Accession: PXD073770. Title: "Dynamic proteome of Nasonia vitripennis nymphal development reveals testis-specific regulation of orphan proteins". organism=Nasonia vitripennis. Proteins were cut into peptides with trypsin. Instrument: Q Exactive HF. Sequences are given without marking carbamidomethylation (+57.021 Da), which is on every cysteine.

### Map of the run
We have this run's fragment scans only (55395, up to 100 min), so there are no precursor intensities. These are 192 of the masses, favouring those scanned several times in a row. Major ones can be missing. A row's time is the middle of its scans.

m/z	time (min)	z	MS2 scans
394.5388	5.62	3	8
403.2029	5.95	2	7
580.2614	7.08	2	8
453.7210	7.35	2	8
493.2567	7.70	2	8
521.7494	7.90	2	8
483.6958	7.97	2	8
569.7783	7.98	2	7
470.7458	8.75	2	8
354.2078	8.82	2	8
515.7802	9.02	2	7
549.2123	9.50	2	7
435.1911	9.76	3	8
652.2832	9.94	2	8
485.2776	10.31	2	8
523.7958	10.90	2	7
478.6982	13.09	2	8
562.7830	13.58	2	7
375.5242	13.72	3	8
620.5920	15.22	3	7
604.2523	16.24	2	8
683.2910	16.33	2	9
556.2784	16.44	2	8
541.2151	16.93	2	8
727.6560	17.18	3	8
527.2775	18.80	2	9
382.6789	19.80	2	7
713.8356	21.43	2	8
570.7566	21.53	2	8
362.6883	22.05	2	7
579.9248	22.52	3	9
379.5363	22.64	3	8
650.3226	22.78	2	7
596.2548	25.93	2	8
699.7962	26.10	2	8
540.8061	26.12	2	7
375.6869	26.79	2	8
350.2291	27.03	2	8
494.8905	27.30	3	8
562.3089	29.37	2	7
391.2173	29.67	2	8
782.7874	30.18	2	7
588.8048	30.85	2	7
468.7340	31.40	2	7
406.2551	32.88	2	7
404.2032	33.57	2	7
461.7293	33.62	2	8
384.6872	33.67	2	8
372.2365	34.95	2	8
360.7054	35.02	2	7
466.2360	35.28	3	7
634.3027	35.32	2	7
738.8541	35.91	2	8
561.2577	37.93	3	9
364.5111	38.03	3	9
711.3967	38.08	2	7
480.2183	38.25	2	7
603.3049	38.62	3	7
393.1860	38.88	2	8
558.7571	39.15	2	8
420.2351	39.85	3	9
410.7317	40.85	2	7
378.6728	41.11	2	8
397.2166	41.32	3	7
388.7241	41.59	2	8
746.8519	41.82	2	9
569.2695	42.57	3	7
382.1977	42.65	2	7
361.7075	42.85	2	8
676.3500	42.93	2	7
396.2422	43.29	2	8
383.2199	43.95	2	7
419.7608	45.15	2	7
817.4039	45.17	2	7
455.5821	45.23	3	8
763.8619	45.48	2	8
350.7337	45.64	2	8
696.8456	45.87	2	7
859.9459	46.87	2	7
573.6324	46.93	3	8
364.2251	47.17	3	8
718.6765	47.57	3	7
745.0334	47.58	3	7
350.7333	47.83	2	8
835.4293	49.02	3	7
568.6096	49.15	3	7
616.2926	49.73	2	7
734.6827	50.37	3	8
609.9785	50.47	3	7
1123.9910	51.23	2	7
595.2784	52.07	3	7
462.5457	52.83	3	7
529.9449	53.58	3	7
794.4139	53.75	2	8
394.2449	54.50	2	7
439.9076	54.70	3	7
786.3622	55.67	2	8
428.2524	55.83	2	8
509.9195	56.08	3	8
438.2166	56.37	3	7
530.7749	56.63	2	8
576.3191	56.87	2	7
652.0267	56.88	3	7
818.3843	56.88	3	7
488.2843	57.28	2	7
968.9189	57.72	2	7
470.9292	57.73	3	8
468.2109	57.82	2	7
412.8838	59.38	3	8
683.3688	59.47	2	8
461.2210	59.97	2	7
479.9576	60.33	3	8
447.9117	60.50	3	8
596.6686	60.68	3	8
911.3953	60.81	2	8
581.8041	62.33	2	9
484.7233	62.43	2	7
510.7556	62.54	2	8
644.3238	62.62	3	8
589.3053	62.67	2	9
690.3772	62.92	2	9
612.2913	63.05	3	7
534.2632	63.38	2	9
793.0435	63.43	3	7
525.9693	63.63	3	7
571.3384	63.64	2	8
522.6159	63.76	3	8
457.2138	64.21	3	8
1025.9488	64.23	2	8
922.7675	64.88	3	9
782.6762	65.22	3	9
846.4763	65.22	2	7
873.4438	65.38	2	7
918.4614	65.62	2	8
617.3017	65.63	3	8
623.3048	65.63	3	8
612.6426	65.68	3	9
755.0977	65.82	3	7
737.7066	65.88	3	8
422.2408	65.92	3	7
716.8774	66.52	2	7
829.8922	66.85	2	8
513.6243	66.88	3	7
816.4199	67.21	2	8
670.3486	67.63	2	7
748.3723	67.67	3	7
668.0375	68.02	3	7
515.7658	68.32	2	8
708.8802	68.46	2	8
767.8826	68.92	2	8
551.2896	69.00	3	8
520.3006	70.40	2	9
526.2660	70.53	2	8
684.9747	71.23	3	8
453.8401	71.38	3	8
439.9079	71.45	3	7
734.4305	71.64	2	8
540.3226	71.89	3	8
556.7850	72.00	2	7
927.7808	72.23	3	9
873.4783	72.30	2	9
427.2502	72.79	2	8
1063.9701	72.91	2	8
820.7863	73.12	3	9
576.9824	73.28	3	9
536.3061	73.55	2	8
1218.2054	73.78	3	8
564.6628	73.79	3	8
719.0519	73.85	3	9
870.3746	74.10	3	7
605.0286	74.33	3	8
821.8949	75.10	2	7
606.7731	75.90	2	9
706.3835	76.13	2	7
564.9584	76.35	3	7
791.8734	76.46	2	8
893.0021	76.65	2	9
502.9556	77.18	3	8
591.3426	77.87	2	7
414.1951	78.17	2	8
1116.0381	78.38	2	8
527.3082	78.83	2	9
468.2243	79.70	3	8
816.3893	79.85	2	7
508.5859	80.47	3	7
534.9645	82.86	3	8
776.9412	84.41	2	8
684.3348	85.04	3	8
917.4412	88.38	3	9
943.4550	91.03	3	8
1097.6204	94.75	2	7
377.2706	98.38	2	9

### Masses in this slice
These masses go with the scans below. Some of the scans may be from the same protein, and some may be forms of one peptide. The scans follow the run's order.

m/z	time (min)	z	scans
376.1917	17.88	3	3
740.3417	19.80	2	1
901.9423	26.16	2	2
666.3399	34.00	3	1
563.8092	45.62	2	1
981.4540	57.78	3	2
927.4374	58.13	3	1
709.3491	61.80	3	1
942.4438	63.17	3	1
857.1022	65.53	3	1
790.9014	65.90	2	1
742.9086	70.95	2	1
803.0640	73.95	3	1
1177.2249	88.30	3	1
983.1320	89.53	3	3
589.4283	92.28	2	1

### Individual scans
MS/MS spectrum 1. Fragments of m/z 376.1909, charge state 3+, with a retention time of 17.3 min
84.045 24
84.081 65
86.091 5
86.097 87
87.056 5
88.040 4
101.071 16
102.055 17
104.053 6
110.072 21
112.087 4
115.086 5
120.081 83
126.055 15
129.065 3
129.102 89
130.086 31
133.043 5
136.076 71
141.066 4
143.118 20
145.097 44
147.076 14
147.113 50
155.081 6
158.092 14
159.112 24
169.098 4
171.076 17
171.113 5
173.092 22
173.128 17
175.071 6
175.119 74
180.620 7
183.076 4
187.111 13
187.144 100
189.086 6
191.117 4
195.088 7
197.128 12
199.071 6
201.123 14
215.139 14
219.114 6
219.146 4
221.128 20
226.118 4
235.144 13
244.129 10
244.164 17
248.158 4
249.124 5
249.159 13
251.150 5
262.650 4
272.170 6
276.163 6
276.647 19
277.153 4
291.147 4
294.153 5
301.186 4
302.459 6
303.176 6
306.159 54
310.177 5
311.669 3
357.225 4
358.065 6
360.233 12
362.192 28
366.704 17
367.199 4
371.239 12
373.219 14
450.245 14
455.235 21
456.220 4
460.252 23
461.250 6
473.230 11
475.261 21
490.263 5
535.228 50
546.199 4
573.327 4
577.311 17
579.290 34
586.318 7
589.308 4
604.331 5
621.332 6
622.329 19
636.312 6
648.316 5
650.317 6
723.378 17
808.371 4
Top hit: ESSVTFDGKR at M+1 (prob. 99%)
Source protein: Fasciclin-2 (A0A7M7TBK5)
Peak labels:
175.12: y1
360.23: y3
180.62: y3^2
475.26: y4
622.33: y5
311.67: y5^2
723.38: y6
362.19: y6^2
455.24: y8^2
158.09: y1-17
199.07: b2-18
102.06: a1
189.09: a2
84.05: imm E-18
84.08: imm K-17
88.04: imm D
112.09: imm R-17
120.08: imm F

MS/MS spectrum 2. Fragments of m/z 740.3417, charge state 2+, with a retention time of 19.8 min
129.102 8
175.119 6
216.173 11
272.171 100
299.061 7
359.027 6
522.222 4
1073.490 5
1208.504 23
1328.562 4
Top hit: YDKDGGAEISGDPR (prob. 85%)
Source protein: Succinyl-CoA:3-ketoacid-coenzyme A transferase (A0A7M7LMG6)
Peak labels:
175.12: y1
272.17: y2
1073.49: y11
522.22: b4
1208.50: b12

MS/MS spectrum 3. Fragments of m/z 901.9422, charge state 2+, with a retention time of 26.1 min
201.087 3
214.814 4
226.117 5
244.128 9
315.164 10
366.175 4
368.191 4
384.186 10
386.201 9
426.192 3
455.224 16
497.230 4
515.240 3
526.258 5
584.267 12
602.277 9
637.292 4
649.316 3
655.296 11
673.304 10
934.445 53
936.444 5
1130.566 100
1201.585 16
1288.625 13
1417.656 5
Top hit: ATAAAESAPVPSTSGSSSPK (prob. 90%)
Source protein: H15 domain-containing protein (100120749, A0A7M7GBZ1)
Peak labels:
649.32: y7
934.45: y10
1130.57: y12
1201.59: y13
1288.63: y14
1417.66: y15
244.13: b3
315.16: b4
386.20: b5
515.24: b6
602.28: b7
673.30: b8
226.12: b3-18
368.19: b5-18
497.23: b6-18
584.27: b7-18
655.30: b8-18
201.09: internal AE

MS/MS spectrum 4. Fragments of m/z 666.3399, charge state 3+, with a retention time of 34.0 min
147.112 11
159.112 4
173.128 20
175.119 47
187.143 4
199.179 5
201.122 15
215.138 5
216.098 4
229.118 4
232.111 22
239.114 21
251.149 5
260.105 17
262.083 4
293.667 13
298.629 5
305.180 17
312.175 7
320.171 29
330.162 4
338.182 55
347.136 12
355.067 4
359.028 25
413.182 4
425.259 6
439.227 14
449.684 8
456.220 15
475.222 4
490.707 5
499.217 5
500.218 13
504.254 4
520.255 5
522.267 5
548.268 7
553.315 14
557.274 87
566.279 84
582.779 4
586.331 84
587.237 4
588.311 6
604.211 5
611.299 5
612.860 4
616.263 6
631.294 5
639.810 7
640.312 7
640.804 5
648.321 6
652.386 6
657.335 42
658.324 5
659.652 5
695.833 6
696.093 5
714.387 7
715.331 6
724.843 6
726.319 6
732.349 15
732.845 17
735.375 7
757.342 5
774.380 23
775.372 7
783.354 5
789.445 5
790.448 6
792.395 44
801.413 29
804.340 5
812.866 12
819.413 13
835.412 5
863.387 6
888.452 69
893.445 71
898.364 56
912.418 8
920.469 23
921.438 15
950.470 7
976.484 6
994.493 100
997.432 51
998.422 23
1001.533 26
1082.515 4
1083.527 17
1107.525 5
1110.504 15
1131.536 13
Top hit: unknown
Some peaks fit a peptide that may have been co-isolated: SIHTTGFLANDR, charge 2, m/z 666.34; its peaks: y1 175.12, b2 201.12, b3 338.18, b4 439.23, y5 588.31, y6 735.38, y7 792.40, y8 893.45, y9 994.49

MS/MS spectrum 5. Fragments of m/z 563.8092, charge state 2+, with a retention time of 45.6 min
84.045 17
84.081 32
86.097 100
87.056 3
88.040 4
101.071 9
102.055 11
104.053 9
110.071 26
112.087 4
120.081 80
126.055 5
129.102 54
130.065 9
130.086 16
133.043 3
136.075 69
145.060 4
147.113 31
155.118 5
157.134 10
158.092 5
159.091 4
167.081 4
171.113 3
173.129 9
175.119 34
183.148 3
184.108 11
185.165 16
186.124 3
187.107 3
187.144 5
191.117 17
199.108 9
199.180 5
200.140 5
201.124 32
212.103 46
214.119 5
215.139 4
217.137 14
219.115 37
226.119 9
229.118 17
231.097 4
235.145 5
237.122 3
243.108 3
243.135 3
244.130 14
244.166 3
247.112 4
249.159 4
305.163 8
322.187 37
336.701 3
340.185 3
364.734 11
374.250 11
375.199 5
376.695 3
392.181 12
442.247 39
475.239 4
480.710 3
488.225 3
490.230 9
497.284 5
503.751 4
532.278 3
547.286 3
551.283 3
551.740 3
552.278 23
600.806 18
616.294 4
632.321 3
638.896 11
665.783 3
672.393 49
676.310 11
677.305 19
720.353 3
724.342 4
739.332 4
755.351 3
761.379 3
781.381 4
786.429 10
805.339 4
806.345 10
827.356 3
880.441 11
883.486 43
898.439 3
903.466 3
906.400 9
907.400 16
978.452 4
Top hit: SGVPNPIESVK (prob. 99%)
Source protein: C3H1-type domain-containing protein (A0A7M7Q8E1)
Peak labels:
147.11: y1
672.39: y6
336.70: y6^2
786.43: y7
883.49: y8
442.25: y8^2
145.06: b2
244.13: b3
552.28: b6
129.10: y1-18
130.09: y1-17
226.12: b3-18
340.19: internal PIE
551.28: internal PNPIE
84.05: imm E-18
84.08: imm K-17
86.10: imm L/I
87.06: imm N
102.06: imm E

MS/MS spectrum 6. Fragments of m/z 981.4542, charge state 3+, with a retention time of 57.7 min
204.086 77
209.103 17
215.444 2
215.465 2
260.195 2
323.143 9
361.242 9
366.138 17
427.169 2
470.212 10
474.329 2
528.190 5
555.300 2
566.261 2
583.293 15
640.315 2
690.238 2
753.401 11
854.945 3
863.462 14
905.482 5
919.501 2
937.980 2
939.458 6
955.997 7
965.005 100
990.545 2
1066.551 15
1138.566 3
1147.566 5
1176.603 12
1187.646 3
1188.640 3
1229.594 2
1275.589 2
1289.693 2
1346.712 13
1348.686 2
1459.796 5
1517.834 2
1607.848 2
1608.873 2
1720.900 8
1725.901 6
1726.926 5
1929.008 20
Top hit: AHNFLGLGEAQN(HexNAc2Hex5)ITIK (prob. 90%)
Source protein: Fasciclin-2 (A0A7M7TBK5)
Peak labels:
260.20: y2
361.24: y3
474.33: y4
1517.83: y14
209.10: b2
323.14: b3
470.21: b4
583.29: b5
640.32: b6
753.40: b7
939.46: b9
1138.57: b11
555.30: a5
204.09: oxonium HexNAc
366.14: oxonium HexHexNAc
528.19: oxonium Hex2HexNAc
863.46: Y0^2
965.01: Y1^2
1066.55: Y2^2
1147.57: Y3^2
1725.90: Y0
1929.01: Y1

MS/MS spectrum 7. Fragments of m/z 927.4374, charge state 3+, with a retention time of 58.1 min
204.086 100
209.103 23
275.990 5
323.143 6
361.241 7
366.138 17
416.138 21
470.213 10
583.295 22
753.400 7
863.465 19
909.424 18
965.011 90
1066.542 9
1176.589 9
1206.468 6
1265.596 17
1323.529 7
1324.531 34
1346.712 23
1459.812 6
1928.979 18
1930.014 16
Top hit: AHNFLGLGEAQN(HexNAc2Hex4)ITIK (prob. 90%)
Source protein: Fasciclin-2 (A0A7M7TBK5)
Peak labels:
361.24: y3
209.10: b2
323.14: b3
470.21: b4
583.30: b5
753.40: b7
204.09: oxonium HexNAc
366.14: oxonium HexHexNAc
863.47: Y0^2
965.01: Y1^2
1066.54: Y2^2
1928.98: Y1

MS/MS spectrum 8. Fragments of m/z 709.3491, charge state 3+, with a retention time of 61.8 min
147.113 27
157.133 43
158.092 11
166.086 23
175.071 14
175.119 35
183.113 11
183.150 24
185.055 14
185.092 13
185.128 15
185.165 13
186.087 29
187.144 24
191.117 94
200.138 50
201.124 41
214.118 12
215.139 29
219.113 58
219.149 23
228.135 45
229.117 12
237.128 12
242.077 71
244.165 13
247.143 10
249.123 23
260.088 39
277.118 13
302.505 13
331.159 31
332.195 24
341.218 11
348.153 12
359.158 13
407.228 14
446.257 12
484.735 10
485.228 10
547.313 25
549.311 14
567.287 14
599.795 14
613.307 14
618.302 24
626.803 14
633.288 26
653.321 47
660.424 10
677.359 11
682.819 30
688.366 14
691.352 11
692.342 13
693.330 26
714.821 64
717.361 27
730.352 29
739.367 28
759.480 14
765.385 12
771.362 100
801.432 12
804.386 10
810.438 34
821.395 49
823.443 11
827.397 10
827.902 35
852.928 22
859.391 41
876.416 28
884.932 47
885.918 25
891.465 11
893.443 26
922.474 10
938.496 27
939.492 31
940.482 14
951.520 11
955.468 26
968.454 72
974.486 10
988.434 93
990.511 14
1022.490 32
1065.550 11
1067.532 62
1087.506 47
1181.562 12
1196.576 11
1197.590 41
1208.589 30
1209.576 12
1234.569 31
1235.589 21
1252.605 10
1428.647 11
Top hit: unknown

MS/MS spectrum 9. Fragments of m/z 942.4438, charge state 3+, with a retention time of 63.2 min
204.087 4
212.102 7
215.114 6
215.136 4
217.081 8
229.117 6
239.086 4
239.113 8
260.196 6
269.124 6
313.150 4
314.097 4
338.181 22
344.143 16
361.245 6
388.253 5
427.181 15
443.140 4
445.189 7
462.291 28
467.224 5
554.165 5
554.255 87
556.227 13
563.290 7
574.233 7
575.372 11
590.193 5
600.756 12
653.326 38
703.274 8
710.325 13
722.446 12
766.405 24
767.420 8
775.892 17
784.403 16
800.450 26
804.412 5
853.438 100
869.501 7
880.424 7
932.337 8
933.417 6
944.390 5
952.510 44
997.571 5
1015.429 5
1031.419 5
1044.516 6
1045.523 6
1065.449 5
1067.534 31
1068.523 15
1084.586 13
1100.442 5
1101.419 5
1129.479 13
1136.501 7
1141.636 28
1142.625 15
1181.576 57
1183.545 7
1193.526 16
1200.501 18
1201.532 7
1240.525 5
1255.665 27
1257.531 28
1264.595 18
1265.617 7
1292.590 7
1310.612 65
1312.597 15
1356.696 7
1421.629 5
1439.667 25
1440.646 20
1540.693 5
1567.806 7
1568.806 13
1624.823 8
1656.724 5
Top hit: unknown
Some peaks fit a peptide that may have been co-isolated: HTGPGIM(ox)SM(ox)ANAGPNTNGSQFFITTIK, charge 3, m/z 942.12; its peaks: b2 239.11, y2 260.20, y3 361.25, y4 462.29, b6 563.29, y5 575.37, b7 710.33, y6 722.45, b9 944.39, y8 997.57, b10 1015.43, b11 1129.48, y11 1255.67, b13 1257.53, y14 1567.81, y15 1624.82

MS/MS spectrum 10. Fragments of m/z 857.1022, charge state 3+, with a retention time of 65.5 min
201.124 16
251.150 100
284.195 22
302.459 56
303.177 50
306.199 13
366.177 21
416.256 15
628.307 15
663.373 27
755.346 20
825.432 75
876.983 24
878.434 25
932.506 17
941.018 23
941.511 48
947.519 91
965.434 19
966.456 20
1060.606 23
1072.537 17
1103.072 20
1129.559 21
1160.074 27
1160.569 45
Top hit: LHDYVQTGTLDEHITTTIDQIR (prob. 90%)
Source protein: Pentatricopeptide repeat-containing protein 2, mitochondrial (100121091, A0A7M7LJG7)
Peak labels:
416.26: y3
947.52: y8
1060.61: y9
1160.07: y20^2
251.15: b2
366.18: b3
628.31: b5
755.35: b13^2
1160.57: y20^2 M+1

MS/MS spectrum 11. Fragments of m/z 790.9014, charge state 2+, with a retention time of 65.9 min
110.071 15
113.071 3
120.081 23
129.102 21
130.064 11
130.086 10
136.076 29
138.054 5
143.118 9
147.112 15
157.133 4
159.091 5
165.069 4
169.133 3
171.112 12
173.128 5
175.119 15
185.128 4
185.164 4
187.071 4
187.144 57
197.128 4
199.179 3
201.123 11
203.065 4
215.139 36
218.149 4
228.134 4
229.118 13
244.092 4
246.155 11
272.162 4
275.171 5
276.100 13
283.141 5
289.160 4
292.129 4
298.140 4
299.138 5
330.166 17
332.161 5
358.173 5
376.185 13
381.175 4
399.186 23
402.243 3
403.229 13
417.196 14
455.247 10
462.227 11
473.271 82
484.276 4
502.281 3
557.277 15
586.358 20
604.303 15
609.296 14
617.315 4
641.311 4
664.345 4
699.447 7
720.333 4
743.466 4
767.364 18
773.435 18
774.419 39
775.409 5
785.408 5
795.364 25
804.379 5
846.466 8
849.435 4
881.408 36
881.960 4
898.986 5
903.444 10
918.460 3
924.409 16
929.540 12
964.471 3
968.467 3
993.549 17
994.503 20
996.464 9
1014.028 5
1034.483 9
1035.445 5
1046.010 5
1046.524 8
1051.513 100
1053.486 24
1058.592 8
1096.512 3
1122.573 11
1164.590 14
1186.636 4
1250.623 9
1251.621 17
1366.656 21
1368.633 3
Top hit: TLDSIGLNYSDINR (prob. 99%)
Source protein: Lipoprotein (100114783, A0A7M7GDE3)
Peak labels:
175.12: y1
289.16: y2
402.24: y3
604.30: y5
767.36: y6
881.41: y7
994.50: y8
1051.51: y9
1164.59: y10
1251.62: y11
1366.66: y12
215.14: b2
330.17: b3
417.20: b4
1034.48: y9-17
617.32: y11-18^2
197.13: b2-18
399.19: b4-18
1046.52: b10-18
187.14: a2
136.08: imm Y

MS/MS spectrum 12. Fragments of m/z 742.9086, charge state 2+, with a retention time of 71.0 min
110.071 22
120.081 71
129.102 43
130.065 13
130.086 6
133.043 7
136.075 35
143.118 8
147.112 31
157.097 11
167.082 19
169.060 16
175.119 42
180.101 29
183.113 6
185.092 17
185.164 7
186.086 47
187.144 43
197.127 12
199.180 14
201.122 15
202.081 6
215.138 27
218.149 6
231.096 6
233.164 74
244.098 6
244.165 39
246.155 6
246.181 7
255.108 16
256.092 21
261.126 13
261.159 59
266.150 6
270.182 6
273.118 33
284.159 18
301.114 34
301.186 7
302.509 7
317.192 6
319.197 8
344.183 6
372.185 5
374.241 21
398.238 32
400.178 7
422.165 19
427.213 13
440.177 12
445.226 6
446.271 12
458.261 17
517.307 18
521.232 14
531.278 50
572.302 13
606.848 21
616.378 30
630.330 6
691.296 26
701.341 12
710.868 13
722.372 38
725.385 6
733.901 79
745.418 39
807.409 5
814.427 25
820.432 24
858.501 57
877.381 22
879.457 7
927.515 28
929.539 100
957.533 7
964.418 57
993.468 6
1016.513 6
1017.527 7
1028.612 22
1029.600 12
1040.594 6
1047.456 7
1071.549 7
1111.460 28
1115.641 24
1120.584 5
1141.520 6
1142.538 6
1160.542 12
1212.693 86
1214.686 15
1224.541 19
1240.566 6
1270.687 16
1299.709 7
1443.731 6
Top hit: QGSPSVALEVASLAR (prob. 99%)
Source protein: Pentatricopeptide repeat-containing protein 2, mitochondrial (100121091, A0A7M7LJG7)
Peak labels:
175.12: y1
246.16: y2
446.27: y4
517.31: y5
616.38: y6
745.42: y7
858.50: y8
929.54: y9
1028.61: y10
1115.64: y11
1212.69: y12
606.85: y12^2
1299.71: y13
186.09: b2
273.12: b3
169.06: b2-17
255.11: b3-18
256.09: b3-17
440.18: b5-17
733.90: prec-18^2
266.15: internal PSV-18
284.16: internal PSV
Probably co-isolated: TITEIILENPDVK, charge 2, m/z 742.91; its peaks: y1 147.11, b2 215.14, y2 246.18, b4 445.23, y4 458.26, y5 572.30, y6 701.34, y7 814.43, y8 927.52, y9 1040.59, y11 1270.69

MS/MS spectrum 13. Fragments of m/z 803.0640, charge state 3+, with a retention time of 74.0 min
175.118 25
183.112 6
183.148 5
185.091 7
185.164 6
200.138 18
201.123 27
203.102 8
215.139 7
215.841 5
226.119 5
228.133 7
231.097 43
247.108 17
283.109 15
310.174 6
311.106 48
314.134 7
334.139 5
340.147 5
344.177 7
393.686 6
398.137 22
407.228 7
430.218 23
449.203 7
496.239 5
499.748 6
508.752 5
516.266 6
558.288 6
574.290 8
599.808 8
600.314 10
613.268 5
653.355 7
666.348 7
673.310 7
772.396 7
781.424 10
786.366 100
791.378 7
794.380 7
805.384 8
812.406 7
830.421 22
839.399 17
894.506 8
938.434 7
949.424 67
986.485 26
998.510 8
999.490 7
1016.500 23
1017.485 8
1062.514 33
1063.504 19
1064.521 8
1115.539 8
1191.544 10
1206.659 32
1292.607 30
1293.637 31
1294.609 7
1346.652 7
Top hit: TEIKQETWVTELYPDTYYK (prob. 99%)
Source protein: Fasciclin-2 (A0A7M7TBK5)
Peak labels:
310.17: y2
574.29: y4
786.37: y6
393.69: y6^2
949.42: y7
1062.51: y8
1191.54: y9
1292.61: y10
231.10: b2
344.18: b3
830.42: b7
1016.50: b8
508.75: b8^2
558.29: b9^2
228.13: b4-17^2
812.41: b7-18
998.51: b8-18
999.49: b8-17
499.75: b8-18^2
599.81: b10-18^2
203.10: a2
183.11: internal VT-18
201.12: internal VT
314.13: internal PDT
600.31: b10-18^2 M+1

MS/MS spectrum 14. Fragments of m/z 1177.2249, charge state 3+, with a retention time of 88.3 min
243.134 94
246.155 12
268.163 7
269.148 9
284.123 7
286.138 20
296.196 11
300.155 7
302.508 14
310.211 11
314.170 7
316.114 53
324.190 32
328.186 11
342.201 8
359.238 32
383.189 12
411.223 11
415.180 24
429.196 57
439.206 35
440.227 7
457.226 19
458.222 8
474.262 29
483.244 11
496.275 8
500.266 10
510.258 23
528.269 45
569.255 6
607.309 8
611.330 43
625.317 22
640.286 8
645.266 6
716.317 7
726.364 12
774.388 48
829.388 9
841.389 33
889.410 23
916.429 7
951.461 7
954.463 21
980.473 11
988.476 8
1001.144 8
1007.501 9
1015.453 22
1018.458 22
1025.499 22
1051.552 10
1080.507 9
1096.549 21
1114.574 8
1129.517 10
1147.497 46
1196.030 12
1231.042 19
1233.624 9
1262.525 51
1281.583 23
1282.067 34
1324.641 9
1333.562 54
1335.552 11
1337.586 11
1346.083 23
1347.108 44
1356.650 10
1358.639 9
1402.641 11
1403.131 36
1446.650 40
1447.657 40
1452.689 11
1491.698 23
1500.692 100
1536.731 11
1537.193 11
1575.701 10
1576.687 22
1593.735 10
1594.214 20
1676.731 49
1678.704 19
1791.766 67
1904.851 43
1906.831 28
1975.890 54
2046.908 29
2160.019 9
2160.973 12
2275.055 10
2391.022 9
Top hit: none found

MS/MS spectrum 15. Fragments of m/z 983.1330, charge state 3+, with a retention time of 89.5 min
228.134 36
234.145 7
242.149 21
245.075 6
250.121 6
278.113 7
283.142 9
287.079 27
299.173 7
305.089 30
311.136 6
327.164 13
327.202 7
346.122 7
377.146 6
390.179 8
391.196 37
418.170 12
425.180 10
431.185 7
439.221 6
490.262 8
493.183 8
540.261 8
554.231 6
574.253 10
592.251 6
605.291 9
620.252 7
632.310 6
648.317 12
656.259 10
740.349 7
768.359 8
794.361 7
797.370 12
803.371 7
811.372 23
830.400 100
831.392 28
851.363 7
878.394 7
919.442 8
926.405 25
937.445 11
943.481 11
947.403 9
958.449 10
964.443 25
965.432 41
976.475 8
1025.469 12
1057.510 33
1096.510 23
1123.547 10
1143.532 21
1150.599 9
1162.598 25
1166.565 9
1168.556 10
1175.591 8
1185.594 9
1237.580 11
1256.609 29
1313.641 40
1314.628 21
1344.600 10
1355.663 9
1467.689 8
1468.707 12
Top hit: unknown

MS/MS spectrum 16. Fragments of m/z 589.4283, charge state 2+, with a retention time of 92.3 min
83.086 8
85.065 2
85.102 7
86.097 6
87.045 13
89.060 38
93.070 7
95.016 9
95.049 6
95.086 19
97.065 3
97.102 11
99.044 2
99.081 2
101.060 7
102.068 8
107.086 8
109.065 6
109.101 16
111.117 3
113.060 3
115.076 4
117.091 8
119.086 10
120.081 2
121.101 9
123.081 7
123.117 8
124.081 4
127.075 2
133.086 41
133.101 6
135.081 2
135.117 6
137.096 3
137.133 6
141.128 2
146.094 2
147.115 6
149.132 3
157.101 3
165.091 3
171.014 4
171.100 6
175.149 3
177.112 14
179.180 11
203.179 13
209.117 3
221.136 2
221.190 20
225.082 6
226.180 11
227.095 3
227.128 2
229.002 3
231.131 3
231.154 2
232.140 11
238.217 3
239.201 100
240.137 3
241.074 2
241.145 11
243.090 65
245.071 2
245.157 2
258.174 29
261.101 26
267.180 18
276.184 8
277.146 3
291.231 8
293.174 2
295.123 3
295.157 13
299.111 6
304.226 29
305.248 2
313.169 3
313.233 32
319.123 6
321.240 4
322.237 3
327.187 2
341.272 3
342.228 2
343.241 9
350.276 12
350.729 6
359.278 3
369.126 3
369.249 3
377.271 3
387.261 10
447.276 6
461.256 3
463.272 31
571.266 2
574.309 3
Top hit: unknown

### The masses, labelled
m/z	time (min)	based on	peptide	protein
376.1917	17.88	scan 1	ESSVTFDGKR at M+1	Fasciclin-2 (A0A7M7TBK5)
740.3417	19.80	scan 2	YDKDGGAEISGDPR	Succinyl-CoA:3-ketoacid-coenzyme A transferase (A0A7M7LMG6)
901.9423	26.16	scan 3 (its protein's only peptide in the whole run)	ATAAAESAPVPSTSGSSSPK	H15 domain-containing protein (A0A7M7GBZ1) (rests on one peptide)
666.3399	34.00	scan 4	unknown	-
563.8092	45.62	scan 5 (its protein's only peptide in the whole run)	SGVPNPIESVK	C3H1-type domain-containing protein (A0A7M7Q8E1) (rests on one peptide)
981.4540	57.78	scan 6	AHNFLGLGEAQN(HexNAc2Hex5)ITIK	Fasciclin-2 (A0A7M7TBK5)
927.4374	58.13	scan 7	AHNFLGLGEAQN(HexNAc2Hex4)ITIK	Fasciclin-2 (A0A7M7TBK5)
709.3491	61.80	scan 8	unknown	-
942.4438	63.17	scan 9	unknown	-
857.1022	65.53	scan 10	LHDYVQTGTLDEHITTTIDQIR	Pentatricopeptide repeat-containing protein 2, mitochondrial (A0A7M7LJG7)
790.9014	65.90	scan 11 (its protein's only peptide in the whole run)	TLDSIGLNYSDINR	Lipoprotein (A0A7M7GDE3) (rests on one peptide)
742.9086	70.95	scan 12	QGSPSVALEVASLAR	Pentatricopeptide repeat-containing protein 2, mitochondrial (A0A7M7LJG7)
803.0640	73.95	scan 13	TEIKQETWVTELYPDTYYK	Fasciclin-2 (A0A7M7TBK5)
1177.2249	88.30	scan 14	unknown	-
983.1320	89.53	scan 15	unknown	-
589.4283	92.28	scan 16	unknown	-

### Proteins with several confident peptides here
- Scans 1, 6, 7 and 13: 3 peptides of Fasciclin-2 (A0A7M7TBK5). These scans cover residues 728-746, 751-766 and 904-913 of its 927 residues.
- Scans 10 and 12: 2 peptides of Pentatricopeptide repeat-containing protein 2, mitochondrial (100121091, A0A7M7LJG7). These scans cover residues 241-255 and 331-352 of its 398 residues.